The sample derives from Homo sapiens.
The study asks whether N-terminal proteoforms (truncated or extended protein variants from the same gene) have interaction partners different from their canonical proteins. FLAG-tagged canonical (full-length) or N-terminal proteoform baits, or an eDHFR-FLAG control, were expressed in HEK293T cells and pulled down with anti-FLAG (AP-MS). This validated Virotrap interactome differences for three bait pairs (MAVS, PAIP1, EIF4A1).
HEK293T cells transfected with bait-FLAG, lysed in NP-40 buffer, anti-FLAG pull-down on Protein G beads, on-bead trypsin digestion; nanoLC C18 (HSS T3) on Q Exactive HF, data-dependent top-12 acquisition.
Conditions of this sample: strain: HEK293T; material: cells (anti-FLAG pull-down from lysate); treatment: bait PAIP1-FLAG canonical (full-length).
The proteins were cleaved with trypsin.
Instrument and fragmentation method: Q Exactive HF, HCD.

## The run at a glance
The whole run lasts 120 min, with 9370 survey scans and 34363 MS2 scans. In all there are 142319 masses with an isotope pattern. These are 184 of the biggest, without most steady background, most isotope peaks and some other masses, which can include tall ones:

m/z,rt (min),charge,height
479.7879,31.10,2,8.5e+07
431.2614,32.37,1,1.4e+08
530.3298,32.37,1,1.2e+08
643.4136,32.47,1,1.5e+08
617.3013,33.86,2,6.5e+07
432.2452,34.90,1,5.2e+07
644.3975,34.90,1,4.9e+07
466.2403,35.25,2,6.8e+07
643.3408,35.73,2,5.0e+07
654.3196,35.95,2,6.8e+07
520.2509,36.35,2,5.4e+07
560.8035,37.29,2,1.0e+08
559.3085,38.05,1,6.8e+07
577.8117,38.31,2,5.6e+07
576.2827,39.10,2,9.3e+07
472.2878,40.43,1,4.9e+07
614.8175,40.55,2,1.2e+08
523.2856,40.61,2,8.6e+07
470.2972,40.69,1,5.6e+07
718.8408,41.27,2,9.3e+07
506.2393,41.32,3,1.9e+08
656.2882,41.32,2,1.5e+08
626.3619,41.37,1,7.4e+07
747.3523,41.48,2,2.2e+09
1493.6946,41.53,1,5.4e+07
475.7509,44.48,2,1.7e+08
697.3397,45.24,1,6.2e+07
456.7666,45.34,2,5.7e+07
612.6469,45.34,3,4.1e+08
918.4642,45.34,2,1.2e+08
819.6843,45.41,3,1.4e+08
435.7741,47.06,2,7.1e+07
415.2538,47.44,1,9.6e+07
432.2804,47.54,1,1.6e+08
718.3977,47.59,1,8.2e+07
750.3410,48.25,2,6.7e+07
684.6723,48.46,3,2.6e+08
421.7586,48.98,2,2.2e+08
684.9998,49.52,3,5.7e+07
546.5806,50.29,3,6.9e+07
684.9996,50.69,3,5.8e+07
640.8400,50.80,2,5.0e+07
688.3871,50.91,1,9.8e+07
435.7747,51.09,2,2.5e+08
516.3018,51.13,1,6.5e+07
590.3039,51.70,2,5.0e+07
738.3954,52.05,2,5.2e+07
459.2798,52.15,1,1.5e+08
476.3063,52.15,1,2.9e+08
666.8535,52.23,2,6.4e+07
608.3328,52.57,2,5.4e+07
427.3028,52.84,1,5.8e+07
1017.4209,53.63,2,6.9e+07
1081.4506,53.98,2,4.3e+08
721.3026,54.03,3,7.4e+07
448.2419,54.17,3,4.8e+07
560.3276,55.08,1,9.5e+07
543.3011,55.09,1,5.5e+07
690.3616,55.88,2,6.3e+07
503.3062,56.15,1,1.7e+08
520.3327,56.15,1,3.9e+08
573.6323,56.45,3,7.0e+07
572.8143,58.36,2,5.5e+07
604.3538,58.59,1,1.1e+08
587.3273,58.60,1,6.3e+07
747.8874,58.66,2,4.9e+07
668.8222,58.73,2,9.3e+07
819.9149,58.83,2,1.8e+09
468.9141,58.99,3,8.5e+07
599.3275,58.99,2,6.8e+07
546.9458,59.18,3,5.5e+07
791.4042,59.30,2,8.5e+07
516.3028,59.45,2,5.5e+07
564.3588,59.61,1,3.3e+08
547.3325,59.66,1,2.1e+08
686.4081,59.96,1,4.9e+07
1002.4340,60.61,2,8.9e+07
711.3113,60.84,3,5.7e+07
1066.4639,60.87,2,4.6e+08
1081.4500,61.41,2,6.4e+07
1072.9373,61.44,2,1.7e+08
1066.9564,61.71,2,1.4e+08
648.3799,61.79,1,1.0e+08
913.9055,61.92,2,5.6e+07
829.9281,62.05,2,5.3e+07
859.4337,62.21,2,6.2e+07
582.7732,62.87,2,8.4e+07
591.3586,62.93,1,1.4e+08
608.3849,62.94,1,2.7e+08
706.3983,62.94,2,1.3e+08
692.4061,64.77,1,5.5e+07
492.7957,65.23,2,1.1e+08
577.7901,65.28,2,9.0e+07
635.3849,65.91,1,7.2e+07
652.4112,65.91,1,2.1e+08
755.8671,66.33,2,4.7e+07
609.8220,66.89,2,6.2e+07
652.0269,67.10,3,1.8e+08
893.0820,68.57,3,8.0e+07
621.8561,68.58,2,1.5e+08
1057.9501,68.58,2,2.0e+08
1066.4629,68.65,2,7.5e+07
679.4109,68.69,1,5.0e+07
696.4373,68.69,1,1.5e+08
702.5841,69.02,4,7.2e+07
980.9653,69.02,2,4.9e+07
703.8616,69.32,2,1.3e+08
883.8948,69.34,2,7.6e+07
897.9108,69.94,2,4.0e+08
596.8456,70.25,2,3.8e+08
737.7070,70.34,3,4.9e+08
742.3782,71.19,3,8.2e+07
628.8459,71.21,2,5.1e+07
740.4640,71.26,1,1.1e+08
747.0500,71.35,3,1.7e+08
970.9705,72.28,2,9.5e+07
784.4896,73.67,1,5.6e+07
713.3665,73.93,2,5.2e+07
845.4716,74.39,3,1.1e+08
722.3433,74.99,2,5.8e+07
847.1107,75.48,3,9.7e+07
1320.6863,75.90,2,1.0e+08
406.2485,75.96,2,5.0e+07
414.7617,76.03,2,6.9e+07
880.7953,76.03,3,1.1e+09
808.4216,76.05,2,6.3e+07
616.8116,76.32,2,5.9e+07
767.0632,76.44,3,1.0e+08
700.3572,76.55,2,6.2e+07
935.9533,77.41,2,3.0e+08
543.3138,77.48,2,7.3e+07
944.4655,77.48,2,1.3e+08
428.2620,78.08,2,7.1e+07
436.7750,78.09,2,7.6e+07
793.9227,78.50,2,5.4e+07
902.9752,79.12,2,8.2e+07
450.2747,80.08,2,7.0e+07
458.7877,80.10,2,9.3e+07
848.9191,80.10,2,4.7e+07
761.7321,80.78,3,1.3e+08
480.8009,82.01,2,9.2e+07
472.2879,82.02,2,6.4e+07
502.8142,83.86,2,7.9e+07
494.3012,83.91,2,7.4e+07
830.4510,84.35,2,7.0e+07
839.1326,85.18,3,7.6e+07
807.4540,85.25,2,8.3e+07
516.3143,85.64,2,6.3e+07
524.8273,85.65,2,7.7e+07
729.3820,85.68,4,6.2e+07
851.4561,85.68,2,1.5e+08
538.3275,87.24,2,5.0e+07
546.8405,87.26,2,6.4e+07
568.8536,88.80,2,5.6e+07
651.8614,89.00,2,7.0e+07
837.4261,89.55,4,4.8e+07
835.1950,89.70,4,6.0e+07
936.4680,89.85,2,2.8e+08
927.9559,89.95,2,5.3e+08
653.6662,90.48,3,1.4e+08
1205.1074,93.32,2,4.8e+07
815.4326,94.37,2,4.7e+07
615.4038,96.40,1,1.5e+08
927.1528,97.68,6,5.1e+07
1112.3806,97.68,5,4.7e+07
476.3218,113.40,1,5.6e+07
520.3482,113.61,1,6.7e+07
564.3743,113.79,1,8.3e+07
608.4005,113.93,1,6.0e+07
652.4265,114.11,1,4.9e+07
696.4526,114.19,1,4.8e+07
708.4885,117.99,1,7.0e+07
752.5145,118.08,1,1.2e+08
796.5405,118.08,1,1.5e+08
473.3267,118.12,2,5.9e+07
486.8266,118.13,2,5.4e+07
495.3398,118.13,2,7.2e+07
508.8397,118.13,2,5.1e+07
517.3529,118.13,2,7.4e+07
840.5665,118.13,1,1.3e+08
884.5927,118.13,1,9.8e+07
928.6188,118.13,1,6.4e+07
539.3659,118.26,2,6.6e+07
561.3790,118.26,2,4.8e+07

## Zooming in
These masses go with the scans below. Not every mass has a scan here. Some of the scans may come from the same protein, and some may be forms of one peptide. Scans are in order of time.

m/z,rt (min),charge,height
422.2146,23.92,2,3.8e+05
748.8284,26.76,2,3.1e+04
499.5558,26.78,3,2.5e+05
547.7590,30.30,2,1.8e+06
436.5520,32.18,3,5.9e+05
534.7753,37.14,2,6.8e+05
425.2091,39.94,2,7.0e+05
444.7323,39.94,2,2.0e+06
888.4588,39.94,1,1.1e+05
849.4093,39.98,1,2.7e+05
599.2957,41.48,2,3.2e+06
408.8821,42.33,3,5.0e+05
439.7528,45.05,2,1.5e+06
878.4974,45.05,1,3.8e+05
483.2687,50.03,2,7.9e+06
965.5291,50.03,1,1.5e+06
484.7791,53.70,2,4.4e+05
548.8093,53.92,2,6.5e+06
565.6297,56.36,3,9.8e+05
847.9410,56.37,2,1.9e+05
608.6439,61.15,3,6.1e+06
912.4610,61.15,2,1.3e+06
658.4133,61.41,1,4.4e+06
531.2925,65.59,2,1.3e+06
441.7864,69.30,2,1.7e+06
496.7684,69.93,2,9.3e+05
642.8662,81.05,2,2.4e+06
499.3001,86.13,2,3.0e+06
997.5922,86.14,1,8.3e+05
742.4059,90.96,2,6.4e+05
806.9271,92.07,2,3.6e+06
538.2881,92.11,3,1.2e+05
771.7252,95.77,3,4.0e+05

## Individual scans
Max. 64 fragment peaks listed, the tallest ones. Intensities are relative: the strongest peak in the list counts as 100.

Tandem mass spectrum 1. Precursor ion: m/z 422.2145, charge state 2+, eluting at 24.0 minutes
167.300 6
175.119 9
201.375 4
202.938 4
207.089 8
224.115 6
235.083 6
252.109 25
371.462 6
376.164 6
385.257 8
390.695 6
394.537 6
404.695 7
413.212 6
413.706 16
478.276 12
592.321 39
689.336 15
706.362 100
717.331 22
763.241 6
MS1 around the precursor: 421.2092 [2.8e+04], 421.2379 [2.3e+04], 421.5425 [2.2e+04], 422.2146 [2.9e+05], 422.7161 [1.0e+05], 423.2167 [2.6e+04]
Peak annotations: y1 175.119, y4 478.276, y5 592.321, y6 706.362, b2 252.109, y6-NH3 689.336, b2-NH3 235.083, a2 224.115, precursor-H2O++ 413.212, precursor-NH3++ 413.706, internal-NNF 376.164
Candidate: HNNFVGR - 0.98

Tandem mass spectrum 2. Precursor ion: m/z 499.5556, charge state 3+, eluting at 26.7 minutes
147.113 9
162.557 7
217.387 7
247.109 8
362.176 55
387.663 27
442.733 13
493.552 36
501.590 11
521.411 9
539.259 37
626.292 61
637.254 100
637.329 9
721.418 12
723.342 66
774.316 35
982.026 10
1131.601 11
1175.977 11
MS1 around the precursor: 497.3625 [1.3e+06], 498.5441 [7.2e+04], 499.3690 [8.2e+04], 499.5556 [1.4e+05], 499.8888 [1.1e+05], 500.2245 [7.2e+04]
Peak annotations: y5 539.259, y6 626.292, y7 723.342, y7++ 362.176, b5 637.254, b6 774.316, b6++ 387.663, precursor-H2O+++ 493.552
Candidate: RDYSDHPSGGSYR - 0.90

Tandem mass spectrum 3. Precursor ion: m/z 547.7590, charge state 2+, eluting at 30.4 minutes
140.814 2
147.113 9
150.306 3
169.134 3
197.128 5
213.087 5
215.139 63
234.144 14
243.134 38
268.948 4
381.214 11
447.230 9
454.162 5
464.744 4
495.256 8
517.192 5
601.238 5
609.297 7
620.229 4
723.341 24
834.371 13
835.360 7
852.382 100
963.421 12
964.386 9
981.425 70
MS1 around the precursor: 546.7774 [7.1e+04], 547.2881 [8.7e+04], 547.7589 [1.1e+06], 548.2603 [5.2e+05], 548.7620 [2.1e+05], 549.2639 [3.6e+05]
Peak annotations: y1 147.113, y2 234.144, y3 381.214, y4 495.256, y5 609.297, y6 723.341, y7 852.382, y8 981.425, b2 243.134, y7-H2O 834.371, y7-NH3 835.360, y8-H2O 963.421, a2 215.139
Candidate: IEENNNFSK - 0.50; or LEENNNFSK - 0.50
These differ only by I and L, which have the same mass.

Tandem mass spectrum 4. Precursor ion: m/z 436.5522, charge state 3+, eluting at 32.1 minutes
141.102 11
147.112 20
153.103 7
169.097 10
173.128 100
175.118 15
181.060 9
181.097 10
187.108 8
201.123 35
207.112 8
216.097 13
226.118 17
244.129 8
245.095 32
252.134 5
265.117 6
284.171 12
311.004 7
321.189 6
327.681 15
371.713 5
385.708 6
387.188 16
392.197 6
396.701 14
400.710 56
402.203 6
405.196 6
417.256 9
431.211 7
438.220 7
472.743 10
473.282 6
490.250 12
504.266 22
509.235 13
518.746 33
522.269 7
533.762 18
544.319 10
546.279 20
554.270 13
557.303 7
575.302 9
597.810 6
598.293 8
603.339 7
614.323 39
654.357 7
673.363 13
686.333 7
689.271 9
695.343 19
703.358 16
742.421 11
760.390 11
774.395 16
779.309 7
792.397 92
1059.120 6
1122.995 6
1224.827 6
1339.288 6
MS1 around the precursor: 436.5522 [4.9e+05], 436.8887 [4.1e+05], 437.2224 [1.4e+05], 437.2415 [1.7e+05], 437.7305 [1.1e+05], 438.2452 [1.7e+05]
Peak annotations: y1 147.112, y2 284.171, y5 598.293, y6 695.343, y7 792.397, y7++ 396.701, y9++ 518.746, y10++ 554.270, b2 201.123, y10-CH4SO++ 522.269, a2 173.128, internal-PPAQD 509.235
Candidate: TVAPM[Oxidation]PPAQDHK - 0.99

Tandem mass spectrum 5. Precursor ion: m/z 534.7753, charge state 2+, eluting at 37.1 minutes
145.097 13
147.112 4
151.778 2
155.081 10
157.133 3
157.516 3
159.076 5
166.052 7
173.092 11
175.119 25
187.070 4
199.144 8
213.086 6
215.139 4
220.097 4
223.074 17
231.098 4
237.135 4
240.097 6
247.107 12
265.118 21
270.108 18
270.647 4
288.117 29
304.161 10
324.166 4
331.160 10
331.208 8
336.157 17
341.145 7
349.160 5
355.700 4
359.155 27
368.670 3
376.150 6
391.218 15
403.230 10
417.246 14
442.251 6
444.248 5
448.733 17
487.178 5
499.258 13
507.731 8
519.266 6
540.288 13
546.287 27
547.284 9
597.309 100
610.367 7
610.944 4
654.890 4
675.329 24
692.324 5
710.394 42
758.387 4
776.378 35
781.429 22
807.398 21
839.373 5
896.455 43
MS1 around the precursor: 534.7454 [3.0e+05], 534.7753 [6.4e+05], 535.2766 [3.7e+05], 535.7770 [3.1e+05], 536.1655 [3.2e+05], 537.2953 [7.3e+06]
Peak annotations: y1 175.119, y3 403.230, y4 540.288, y5 597.309, y6 710.394, y6++ 355.700, y7 781.429, y7++ 391.218, y8 896.455, y8++ 448.733, y9++ 499.258, b2 173.092, b3 288.117, b4 359.155, b2-H2O 155.081, b3-H2O 270.108, b4-H2O 341.145, a2 145.097, a4 331.160, internal-DA-CO 159.076, internal-DA 187.070
Candidate: ATDAIGHLDR - 0.99

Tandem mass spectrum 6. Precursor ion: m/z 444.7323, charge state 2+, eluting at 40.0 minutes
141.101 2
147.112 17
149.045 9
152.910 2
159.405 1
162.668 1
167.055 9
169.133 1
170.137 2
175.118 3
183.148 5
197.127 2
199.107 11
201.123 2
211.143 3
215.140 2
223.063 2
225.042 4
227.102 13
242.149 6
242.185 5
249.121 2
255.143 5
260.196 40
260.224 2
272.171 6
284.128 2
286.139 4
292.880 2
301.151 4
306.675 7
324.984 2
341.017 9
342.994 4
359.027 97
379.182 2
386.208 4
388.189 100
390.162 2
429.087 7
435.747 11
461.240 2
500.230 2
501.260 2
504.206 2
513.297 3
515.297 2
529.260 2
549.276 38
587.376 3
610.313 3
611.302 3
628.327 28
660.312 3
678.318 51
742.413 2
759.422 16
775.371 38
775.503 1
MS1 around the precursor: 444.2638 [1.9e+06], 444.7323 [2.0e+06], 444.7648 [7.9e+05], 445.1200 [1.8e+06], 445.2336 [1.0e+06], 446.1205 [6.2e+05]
Peak annotations: y1 175.118, y2 272.171, y4 549.276, y5 678.318, y6 775.371, y6++ 388.189, b2 211.143, y2-NH3 255.143, y5-H2O 660.312, y6-H2O++ 379.182, a2 183.148, internal-PE-CO 199.107, internal-PE 227.102, internal-PEY 390.162, internal-PEYN 504.206
Candidate: LPEYNPR - 0.99
Looks chimeric with: KGDIVDIK (2+), giving y1 147.112, y2 260.196, b3 301.151, b5 513.297, y5 587.376, b6 628.327, y7 759.422

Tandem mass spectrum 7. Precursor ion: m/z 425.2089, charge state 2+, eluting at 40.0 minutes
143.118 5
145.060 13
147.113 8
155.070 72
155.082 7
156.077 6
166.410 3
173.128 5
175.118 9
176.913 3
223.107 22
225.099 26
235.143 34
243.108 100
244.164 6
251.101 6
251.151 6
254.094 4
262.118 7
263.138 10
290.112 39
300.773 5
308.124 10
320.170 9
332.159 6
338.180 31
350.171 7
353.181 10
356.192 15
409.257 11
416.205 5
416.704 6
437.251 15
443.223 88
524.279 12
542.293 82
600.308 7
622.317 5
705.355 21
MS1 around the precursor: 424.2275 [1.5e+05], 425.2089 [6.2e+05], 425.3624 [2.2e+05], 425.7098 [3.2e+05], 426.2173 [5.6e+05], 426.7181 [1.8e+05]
Peak annotations: y2 243.108, y3 356.192, y4 443.223, y5 542.293, y6 705.355, y6++ 353.181, b2 145.060, b3 308.124, y2-H2O 225.099, y3-H2O 338.180, y5-H2O 524.279, b3-H2O 290.112, precursor-H2O++ 416.205, internal-SY-CO 223.107, internal-YV-CO 235.143, internal-SY 251.101, internal-IH 251.151, internal-YV 263.138, internal-SYV-H2O 332.159, internal-SYV 350.171, internal-VSIH 437.251, precursor-H2O++ iso1 416.704
Candidate: GSYVSIHS - 0.99

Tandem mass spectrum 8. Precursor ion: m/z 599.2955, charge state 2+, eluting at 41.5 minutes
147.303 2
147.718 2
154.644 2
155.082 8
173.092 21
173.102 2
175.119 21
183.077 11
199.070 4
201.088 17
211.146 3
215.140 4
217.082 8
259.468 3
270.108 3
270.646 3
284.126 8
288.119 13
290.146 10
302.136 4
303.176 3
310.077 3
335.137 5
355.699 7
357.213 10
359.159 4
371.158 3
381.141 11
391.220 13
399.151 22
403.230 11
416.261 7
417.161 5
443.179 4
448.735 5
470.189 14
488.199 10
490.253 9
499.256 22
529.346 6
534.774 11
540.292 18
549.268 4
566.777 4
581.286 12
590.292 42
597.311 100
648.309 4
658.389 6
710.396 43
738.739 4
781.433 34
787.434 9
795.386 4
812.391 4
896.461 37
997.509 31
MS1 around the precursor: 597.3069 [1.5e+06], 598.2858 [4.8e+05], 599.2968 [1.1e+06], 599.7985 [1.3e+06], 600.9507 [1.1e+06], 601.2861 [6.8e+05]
Against scan 5, this peptide measures about 129.04 Da heavier. The peaks in common include scan 5's y5, y6, y6++, y7, y7++, y8, y8++ and y9++. Shifted by that mass: scan 5's b2 to 302.136 (b3 here), b3 to 417.161 (b4 here), b4 to 488.199 (b5 here).
Peak annotations: y1 175.119, y2 290.146, y3 403.230, y4 540.292, y5 597.311, y6 710.396, y6++ 355.699, y7 781.433, y7++ 391.220, y8 896.461, y8++ 448.735, y9 997.509, y9++ 499.256, y10++ 534.774, b2 201.088, b3 302.136, b4 417.161, b5 488.199, y9-H2O++ 490.253, b2-H2O 183.077, b3-H2O 284.126, b4-H2O 399.151, b5-H2O 470.189, a2 173.092, precursor-H2O++ 590.292, internal-TD-H2O 199.070, internal-TD 217.082, internal-ATD-H2O 270.108, internal-ATD 288.119, internal-ATDA 359.159
Candidate: EATDAIGHLDR - 0.99
Looks chimeric with: M[Oxidation]DM[Oxidation]EEIIQR (2+), giving y2 303.176, y3 416.261, y4 529.346, y5 658.389, y6 787.434

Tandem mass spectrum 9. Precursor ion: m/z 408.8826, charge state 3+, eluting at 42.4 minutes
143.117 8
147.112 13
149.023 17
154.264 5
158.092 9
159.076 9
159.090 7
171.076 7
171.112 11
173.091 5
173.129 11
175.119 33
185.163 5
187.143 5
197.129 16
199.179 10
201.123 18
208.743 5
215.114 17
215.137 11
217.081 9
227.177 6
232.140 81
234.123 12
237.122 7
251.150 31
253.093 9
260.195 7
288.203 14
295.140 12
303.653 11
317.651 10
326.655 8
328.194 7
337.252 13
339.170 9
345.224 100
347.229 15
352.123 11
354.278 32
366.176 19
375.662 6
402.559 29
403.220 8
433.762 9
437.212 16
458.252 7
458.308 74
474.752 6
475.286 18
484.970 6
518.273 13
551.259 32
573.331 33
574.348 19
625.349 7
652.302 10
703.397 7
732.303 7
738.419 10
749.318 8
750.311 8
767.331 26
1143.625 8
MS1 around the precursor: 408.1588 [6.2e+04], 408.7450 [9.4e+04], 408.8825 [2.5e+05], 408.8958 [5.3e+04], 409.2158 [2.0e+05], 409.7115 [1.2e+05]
Peak annotations: y1 175.119, y2 232.140, y3 345.224, y4 458.308, y5 573.331, b2 251.150, b3 366.176, b4 437.212, b5 551.259, b6 652.302, b6++ 326.655, b7 767.331, y1-NH3 158.092, y2-NH3 215.114, y3-NH3 328.194, b6-H2O++ 317.651, b7-H2O 749.318, b7-NH3 750.311, internal-IG-CO 143.117, internal-IG 171.112, internal-LI-CO 199.179, internal-TD 217.081, internal-LI 227.177, internal-HD 253.093
Candidate: LHDANTDLIGR - 0.99

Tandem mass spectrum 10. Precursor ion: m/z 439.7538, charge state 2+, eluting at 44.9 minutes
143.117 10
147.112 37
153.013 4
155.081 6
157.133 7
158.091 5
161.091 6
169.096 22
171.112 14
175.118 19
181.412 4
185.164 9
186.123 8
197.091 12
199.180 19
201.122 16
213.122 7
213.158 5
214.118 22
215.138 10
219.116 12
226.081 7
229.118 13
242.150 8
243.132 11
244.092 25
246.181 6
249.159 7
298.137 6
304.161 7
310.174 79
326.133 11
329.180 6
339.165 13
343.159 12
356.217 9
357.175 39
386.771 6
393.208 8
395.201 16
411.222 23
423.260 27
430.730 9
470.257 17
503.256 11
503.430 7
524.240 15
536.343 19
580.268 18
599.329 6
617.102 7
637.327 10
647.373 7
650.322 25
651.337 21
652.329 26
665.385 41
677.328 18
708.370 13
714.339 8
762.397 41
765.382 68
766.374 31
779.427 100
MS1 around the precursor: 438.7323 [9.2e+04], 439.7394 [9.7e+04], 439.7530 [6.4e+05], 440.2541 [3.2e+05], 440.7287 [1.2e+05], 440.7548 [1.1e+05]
Peak annotations: y1 147.112, y2 310.174, y3 423.260, y4 536.343, y5 665.385, y6 779.427, b2 214.118, b3 343.159, y5-H2O 647.373, y6-NH3 762.397, b2-NH3 197.091, b3-NH3 326.133, a2 186.123, internal-NEL-H2O 339.165, internal-ELI 356.217, internal-NEL 357.175, internal-NELI 470.257
Candidate: VNELIYK - 0.99

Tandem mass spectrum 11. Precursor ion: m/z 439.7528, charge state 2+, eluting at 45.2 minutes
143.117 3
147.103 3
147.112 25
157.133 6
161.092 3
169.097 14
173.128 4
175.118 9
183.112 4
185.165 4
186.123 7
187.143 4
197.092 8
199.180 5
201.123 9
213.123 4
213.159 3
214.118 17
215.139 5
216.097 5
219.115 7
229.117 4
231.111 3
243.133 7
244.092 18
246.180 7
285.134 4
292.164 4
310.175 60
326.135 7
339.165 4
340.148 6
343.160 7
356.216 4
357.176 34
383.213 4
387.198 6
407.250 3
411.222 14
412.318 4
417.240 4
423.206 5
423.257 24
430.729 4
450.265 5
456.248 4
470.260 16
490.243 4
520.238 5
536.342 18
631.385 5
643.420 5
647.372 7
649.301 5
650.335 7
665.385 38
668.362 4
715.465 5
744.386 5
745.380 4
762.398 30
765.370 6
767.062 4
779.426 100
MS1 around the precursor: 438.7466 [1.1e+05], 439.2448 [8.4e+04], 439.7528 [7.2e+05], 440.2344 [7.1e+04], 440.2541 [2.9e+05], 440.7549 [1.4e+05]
The same precursor as scan 10 and at about the same time. The peaks in common include that scan's b2, b3, y1, y2, y3, y4, y5 and y6.
Peak annotations: y1 147.112, y2 310.175, y3 423.257, y4 536.342, y5 665.385, y6 779.426, b2 214.118, b3 343.160, b4 456.248, y2-H2O 292.164, y5-H2O 647.372, y6-NH3 762.398, b2-NH3 197.092, b3-NH3 326.135, a2 186.123, internal-EL-CO 215.139, internal-NE-CO 216.097, internal-EL 243.133, internal-NE 244.092, internal-NEL-H2O 339.165, internal-ELI 356.216, internal-NEL 357.176, internal-NELI 470.260
Candidate: VNELIYK - 0.99

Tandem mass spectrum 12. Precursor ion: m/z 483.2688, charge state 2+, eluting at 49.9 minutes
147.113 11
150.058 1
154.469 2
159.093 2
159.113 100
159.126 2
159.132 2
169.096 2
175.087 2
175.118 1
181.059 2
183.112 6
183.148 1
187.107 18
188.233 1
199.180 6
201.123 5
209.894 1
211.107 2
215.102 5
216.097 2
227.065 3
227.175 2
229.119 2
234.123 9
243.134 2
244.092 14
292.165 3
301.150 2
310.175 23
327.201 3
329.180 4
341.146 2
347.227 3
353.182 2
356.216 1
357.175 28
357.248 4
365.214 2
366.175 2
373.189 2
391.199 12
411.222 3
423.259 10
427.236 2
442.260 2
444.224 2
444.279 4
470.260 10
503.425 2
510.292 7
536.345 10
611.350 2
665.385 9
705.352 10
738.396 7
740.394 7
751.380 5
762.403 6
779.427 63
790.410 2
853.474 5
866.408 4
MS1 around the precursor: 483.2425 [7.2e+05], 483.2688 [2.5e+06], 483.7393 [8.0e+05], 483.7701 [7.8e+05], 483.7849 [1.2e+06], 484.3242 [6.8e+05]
Against scan 10, the neutral mass is about 87.03 Da heavier. Shared peaks include scan 10's y1, y2, y3, y4, y5 and y6. Shifted by that mass: that scan's b2 to 301.150 (b3 here).
Peak annotations: y1 147.113, y2 310.175, y3 423.259, y4 536.345, y5 665.385, y6 779.427, b2 187.107, b3 301.150, y2-H2O 292.165, y6-NH3 762.403, b2-H2O 169.096, a2 159.113, internal-LI-CO 199.180, internal-NE-CO 216.097, internal-LI 227.175, internal-EL 243.134, internal-NE 244.092, internal-ELI 356.216, internal-NEL 357.175, internal-NELI 470.260
Candidate: SVNELIYK - 0.99

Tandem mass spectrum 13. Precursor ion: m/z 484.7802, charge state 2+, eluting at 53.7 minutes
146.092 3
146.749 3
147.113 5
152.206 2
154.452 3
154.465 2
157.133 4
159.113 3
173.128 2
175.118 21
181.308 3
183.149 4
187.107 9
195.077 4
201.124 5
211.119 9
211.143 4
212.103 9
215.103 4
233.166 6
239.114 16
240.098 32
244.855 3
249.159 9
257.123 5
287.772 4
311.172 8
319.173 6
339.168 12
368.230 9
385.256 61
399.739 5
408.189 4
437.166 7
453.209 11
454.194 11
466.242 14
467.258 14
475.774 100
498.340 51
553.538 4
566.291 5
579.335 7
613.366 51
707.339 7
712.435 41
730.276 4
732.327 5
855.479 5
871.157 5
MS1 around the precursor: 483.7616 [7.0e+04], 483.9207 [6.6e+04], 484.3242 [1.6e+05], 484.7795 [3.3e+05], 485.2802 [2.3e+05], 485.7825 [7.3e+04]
Peak annotations: y1 175.118, y3 385.256, y4 498.340, y5 613.366, y6 712.435, b2 257.123, y3-NH3 368.230, b2-H2O 239.114, b2-NH3 240.098, b3-NH3 339.168, b4-H2O 453.209, b4-NH3 454.194, b5-H2O 566.291, precursor-H2O++ 475.774, internal-IP-CO 183.149, internal-VD-CO 187.107, internal-IP 211.143, internal-VD 215.103
Candidate: QQVDIPLR - 0.99

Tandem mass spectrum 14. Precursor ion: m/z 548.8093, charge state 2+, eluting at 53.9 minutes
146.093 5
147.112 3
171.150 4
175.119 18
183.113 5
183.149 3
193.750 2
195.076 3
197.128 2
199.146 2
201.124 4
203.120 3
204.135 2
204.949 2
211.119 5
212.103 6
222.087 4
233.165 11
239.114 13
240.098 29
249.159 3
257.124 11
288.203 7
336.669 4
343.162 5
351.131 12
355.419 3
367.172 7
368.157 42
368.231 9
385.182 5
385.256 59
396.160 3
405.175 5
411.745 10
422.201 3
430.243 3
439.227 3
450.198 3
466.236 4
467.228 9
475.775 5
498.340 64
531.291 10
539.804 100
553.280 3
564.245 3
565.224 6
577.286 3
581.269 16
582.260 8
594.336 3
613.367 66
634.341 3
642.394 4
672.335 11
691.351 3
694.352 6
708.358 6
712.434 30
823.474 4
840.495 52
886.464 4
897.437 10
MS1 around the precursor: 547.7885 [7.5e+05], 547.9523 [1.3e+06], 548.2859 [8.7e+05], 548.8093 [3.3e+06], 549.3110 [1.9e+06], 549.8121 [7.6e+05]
Relative to scan 13, the neutral mass is about 128.06 Da heavier. Recurring here: scan 13's b2, y1, y3, y4, y5 and y6.
Peak annotations: y1 175.119, y2 288.203, y3 385.256, y4 498.340, y5 613.367, y6 712.434, y7 840.495, b2 257.124, b3 385.182, y3-NH3 368.231, y7-NH3 823.474, y7-H2O++ 411.745, y8-H2O++ 475.775, b2-H2O 239.114, b2-NH3 240.098, b3-H2O 367.172, b3-NH3 368.157, b4-H2O 466.236, b4-NH3 467.228, b5-H2O 581.269, b6-H2O 694.352, precursor-H2O++ 539.804, internal-QVD 343.162
Candidate: QQQVDIPLR - 0.99

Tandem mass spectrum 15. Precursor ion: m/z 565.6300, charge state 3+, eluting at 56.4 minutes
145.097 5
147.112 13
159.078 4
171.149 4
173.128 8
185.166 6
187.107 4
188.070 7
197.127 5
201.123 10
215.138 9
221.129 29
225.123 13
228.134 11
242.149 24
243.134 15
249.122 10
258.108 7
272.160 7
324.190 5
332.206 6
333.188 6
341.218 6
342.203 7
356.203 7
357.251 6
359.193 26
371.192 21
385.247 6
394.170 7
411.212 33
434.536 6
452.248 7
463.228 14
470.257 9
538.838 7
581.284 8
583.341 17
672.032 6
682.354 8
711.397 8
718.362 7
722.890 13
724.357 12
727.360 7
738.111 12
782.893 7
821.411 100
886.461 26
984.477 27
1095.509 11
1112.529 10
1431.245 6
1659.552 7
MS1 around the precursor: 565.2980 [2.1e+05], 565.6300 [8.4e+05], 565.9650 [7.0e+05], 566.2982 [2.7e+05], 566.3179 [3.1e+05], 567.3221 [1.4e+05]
Peak annotations: y1 147.112, y3 359.193, y6 724.357, y7 821.411, y7++ 411.212, y8 984.477, y9 1112.529, y12++ 727.360, b2 242.149, b3 371.192, b5 583.341, b6 711.397, y9-NH3 1095.509, y12-H2O++ 718.362, y13-NH3++ 782.893, b2-NH3 225.123, internal-PV 197.127, internal-EL-CO 215.138, internal-VQ 228.134, internal-EL 243.134, internal-QE 258.108, internal-ELV-H2O 324.190, internal-LVQ 341.218, internal-ELV 342.203, internal-PVEH 463.228, internal-QELV 470.257
Candidate: LQELVQYPVEHPDK - 0.99

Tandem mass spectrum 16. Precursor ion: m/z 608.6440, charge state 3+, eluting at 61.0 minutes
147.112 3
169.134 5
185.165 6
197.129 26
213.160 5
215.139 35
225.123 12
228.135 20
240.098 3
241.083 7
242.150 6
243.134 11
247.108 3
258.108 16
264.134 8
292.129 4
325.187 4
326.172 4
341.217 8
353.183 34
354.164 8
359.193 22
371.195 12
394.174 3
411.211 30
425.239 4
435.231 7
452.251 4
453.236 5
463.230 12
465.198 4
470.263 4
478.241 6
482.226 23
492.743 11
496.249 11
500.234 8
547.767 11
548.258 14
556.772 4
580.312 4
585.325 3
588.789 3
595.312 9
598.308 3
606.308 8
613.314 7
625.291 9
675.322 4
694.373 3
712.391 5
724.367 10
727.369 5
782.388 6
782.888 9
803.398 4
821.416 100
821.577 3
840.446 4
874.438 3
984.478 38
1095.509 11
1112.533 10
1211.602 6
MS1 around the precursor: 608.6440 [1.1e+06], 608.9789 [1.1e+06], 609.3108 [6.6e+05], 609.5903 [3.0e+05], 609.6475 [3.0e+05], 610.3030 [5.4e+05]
Compared with scan 15, this peptide measures about 129.04 Da heavier. Recurring here: that scan's y1, y3, y6, y7, y7++, y8, y9 and y12++. Moved by the same mass: scan 15's b2 to 371.195 (b3 here), b3 to 500.234 (b4 here), b5 to 712.391 (b6 here), b6 to 840.446 (b7 here).
Peak annotations: y1 147.112, y3 359.193, y4 496.249, y5 625.291, y6 724.367, y7 821.416, y7++ 411.211, y8 984.478, y8++ 492.743, y9 1112.533, y9++ 556.772, y10 1211.602, y10++ 606.308, y12++ 727.369, b2 243.134, b3 371.195, b4 500.234, b5 613.314, b6 712.391, b7 840.446, y4-H2O 478.241, y7-H2O 803.398, y9-NH3 1095.509, y9-H2O++ 547.767, y9-NH3++ 548.258, y13-H2O++ 782.388, y13-NH3++ 782.888, b2-H2O 225.123, b3-H2O 353.183, b3-NH3 354.164, b4-H2O 482.226, b5-H2O 595.312, b6-H2O 694.373, a2 215.139, a5 585.325, internal-PV-CO 169.134, internal-LV-CO 185.165, internal-PV 197.129, internal-LV 213.160, internal-VQ 228.135, internal-QE-H2O 240.098, internal-LQ 242.150, internal-QE 258.108, internal-QY-CO 264.134, internal-QY 292.129, internal-PVE 326.172, internal-LVQ 341.217, internal-PVEH 463.230, internal-QELV 470.263
Candidate: ELQELVQYPVEHPDK - 0.99

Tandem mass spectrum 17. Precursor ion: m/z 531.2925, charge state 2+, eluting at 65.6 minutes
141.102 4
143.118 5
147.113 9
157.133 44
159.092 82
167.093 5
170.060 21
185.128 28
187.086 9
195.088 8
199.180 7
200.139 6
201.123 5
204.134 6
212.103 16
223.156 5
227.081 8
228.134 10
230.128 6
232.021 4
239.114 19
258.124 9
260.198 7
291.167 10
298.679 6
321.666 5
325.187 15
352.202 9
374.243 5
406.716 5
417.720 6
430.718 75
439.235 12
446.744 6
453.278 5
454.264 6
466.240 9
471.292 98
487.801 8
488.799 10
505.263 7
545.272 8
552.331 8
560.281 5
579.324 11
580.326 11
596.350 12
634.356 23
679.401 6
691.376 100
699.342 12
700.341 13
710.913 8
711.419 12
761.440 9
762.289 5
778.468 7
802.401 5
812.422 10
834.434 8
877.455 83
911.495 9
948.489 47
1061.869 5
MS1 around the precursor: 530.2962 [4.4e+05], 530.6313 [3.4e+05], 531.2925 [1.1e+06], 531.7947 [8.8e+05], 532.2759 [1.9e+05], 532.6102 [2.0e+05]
Peak annotations: y1 147.113, y2 260.198, y3 374.243, y4 471.292, y5 634.356, y6 691.376, y7 877.455, y7++ 439.235, y8 948.489, b2 185.128, b7 802.401, y4-NH3 454.264, y7-NH3++ 430.718, y8-NH3++ 466.240, a2 157.133, internal-NL-CO 200.139, internal-PN 212.103, internal-NL 228.134, internal-AW-CO 230.128, internal-AW 258.124, internal-PNL 325.187, imm. W 159.092
Candidate: IAWGYPNLK - 0.99

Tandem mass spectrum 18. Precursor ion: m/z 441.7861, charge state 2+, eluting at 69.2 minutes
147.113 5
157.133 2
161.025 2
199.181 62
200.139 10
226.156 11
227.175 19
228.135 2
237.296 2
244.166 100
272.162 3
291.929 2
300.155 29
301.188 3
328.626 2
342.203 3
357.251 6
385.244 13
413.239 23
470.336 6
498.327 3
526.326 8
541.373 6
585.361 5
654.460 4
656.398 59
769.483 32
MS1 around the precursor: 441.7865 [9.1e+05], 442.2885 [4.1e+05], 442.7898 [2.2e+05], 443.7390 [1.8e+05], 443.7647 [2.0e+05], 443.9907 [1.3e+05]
Peak annotations: y1 147.113, y2 244.166, y3 357.251, y4 470.336, y5 585.361, y6 656.398, y7 769.483, y7++ 385.244, b2 227.175, b4 413.239, b5 526.326, y2-H2O 226.156, a2 199.181, a5 498.327, internal-LAD 300.155, internal-DLI 342.203
Candidate: ILADLIPK - 0.99

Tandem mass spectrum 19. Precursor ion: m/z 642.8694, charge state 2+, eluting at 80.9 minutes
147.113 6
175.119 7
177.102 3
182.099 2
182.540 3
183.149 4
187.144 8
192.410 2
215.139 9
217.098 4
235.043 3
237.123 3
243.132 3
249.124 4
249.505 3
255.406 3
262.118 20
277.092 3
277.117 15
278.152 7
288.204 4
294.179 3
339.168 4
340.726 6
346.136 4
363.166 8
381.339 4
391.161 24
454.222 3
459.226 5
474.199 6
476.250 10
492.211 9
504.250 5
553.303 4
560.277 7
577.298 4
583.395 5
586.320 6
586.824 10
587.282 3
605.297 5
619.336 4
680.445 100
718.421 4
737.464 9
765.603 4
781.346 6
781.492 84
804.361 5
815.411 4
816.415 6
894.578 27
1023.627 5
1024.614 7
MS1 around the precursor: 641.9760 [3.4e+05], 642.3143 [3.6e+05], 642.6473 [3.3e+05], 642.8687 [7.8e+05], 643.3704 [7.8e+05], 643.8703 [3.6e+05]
Peak annotations: y1 175.119, y2 288.204, y5 583.395, y6 680.445, y6++ 340.726, y7 781.492, y8 894.578, y9 1023.627, b3 262.118, b4 391.161, b5 504.250, b6 605.297, b6-H2O 587.282, a4 363.166, a5 476.250, a6 577.298, internal-IT-CO 187.144, internal-IT 215.139, internal-FE-CO 249.124, internal-FE 277.117, internal-PPV 294.179
Candidate: GGFEITPPVVLR - 0.99

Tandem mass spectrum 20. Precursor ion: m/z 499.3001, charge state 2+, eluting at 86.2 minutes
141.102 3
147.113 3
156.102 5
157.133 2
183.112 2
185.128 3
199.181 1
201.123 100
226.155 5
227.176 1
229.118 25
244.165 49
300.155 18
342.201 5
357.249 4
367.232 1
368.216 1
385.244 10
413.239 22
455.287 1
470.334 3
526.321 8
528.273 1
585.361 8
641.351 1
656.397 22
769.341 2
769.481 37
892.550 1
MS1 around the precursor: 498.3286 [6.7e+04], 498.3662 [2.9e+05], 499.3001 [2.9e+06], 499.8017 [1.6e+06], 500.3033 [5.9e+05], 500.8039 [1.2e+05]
Compared with scan 18, the neutral mass is about 115.03 Da heavier. Shared peaks include that scan's y1, y2, y3, y4, y5, y6, y7 and y7++. Moved by the same mass: that scan's b2 to 342.201 (b3 here), b5 to 641.351 (b6 here).
Peak annotations: y1 147.113, y2 244.165, y3 357.249, y4 470.334, y5 585.361, y6 656.397, y7 769.481, y7++ 385.244, b2 229.118, b3 342.201, b4 413.239, b6 641.351, y2-H2O 226.155, a2 201.123, internal-LA-CO 157.133, internal-LA 185.128, internal-IL-CO 199.181, internal-IL 227.176, internal-LAD 300.155
Candidate: DILADLIPK - 0.99

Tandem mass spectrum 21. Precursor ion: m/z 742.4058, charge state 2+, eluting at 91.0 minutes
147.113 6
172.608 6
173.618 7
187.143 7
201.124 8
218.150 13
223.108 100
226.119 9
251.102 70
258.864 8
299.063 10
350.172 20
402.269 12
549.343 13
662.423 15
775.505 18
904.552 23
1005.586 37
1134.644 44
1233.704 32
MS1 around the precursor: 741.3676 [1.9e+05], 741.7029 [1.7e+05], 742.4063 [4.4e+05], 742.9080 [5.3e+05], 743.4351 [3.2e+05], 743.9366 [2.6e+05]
Peak annotations: y1 147.113, y2 218.150, y4 402.269, y5 549.343, y6 662.423, y7 775.505, y8 904.552, y9 1005.586, y10 1134.644, y11 1233.704, b2 251.102, b3 350.172, y2-NH3 201.124, a2 223.108
Candidate: SYVETELIFALAK - 0.99

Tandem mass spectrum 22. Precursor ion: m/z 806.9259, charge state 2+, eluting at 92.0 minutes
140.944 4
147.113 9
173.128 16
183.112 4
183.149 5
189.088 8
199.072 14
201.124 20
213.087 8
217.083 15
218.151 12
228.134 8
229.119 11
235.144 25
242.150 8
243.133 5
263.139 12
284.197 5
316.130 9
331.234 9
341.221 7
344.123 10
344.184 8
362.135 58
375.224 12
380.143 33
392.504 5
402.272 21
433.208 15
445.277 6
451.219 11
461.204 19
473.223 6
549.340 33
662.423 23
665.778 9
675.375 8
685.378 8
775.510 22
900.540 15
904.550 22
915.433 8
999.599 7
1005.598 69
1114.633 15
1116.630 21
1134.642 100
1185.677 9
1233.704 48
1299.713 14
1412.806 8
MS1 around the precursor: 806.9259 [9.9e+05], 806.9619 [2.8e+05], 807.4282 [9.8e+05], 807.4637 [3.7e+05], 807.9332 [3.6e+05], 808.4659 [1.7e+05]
Compared with scan 21, this peptide measures about 129.04 Da heavier. The peaks in common include scan 21's y4, y5, y6, y7, y8, y9, y10 and y11. Shifted by that mass: that scan's b2 to 380.143 (b3 here).
Peak annotations: y1 147.113, y2 218.151, y3 331.234, y4 402.272, y5 549.340, y6 662.423, y7 775.510, y8 904.550, y9 1005.598, y10 1134.642, y11 1233.704, b2 217.083, b3 380.143, y2-NH3 201.124, y10-H2O 1116.630, b2-H2O 199.072, b3-H2O 362.135, b4-H2O 461.204, a2 189.088, internal-VE 229.119, internal-YV-CO 235.144, internal-EL 243.133, internal-YV 263.139, internal-TEL 344.184, internal-LIFA 445.277, internal-ETEL 473.223
Candidate: ESYVETELIFALAK - 0.99

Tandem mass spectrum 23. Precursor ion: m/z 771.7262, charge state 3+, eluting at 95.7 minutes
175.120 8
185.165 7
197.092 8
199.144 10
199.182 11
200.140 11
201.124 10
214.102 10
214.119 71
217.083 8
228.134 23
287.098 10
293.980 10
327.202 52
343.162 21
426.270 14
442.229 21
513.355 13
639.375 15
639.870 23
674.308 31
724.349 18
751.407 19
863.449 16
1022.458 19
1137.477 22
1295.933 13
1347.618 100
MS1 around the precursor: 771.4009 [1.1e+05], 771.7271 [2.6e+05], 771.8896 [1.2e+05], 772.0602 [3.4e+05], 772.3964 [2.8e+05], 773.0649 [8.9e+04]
Peak annotations: y1 175.120, y7 1022.458, y8 1137.477, y10 1347.618, y10++ 674.308, b2 214.119, b3 327.202, b4 426.270, b6 639.375, b2-NH3 197.092, internal-VV 199.144, internal-NL-CO 200.140, internal-NL 228.134, internal-NLD 343.162, internal-VNLD 442.229
Candidate: VNLVVNLDVPLDWETYMHR - 0.90

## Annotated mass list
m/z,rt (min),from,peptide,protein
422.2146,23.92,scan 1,HNNFVGR,IGF2BP1 (or a close relative)
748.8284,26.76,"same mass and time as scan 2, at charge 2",RDYSDHPSGGSYR,RBMX (or a close relative)
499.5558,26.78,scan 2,RDYSDHPSGGSYR,RBMX (or a close relative)
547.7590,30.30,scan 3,IEENNNFSK (I or L uncertain),STMN1 (or a close relative)
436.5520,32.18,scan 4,TVAPM[Oxidation]PPAQDHK,GART
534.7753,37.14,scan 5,ATDAIGHLDR,ILF3
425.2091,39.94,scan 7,GSYVSIHS,DDX39B (or a close relative)
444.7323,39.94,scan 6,LPEYNPR,RCC2
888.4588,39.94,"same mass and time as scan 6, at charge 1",LPEYNPR,RCC2
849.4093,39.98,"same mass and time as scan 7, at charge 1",GSYVSIHS,DDX39B (or a close relative)
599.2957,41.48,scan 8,EATDAIGHLDR,ILF3
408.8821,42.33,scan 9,LHDANTDLIGR,SLC16A1
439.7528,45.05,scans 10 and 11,VNELIYK,RPL7
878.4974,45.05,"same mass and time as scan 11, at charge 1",VNELIYK,RPL7
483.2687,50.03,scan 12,SVNELIYK,RPL7
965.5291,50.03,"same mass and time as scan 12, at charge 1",SVNELIYK,RPL7
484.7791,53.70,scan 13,QQVDIPLR,IGF2BP1
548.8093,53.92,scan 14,QQQVDIPLR,IGF2BP1
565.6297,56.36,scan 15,LQELVQYPVEHPDK,VCP
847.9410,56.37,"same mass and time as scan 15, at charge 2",LQELVQYPVEHPDK,VCP
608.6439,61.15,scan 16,ELQELVQYPVEHPDK,VCP
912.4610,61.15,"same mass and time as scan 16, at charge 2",ELQELVQYPVEHPDK,VCP
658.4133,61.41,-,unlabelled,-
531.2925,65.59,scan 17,IAWGYPNLK,RPL7
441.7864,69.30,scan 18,ILADLIPK,CS
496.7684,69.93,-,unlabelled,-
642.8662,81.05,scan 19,GGFEITPPVVLR,NPM1
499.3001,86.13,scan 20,DILADLIPK,CS
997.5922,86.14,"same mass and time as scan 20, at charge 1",DILADLIPK,CS
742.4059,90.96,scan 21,SYVETELIFALAK,CLTC
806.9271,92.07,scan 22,ESYVETELIFALAK,CLTC
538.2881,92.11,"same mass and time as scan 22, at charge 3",ESYVETELIFALAK,CLTC
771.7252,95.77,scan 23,VNLVVNLDVPLDWETYMHR,DDX20

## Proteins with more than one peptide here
- Scans 1, 13 and 14: 3 peptides of Insulin-like growth factor 2 mRNA-binding protein 1 (IGF2BP1, Q9NZI8). These scans cover residues 191-199 and 284-290 of its 577 residues. 1 of the peptides could also come from a close relative.
- Scans 5 and 8: 2 peptides of Interleukin enhancer-binding factor 3 (ILF3, Q12906). These scans cover residues 298-308 of its 894 residues.
- Scans 10, 11, 12 and 17: 3 peptides of Large ribosomal subunit protein uL30 (RPL7, P18124). These scans cover residues 140-156 of its 248 residues.
- Scans 15 and 16: 2 peptides of Transitional endoplasmic reticulum ATPase (VCP, P55072). These scans cover residues 488-502 of its 806 residues.
- Scans 18 and 20: 2 peptides of Citrate synthase, mitochondrial (CS, O75390). These scans cover residues 35-43 of its 466 residues.
- Scans 21 and 22: 2 peptides of Clathrin heavy chain 1 (CLTC, Q00610). These scans cover residues 1166-1179 of its 1675 residues.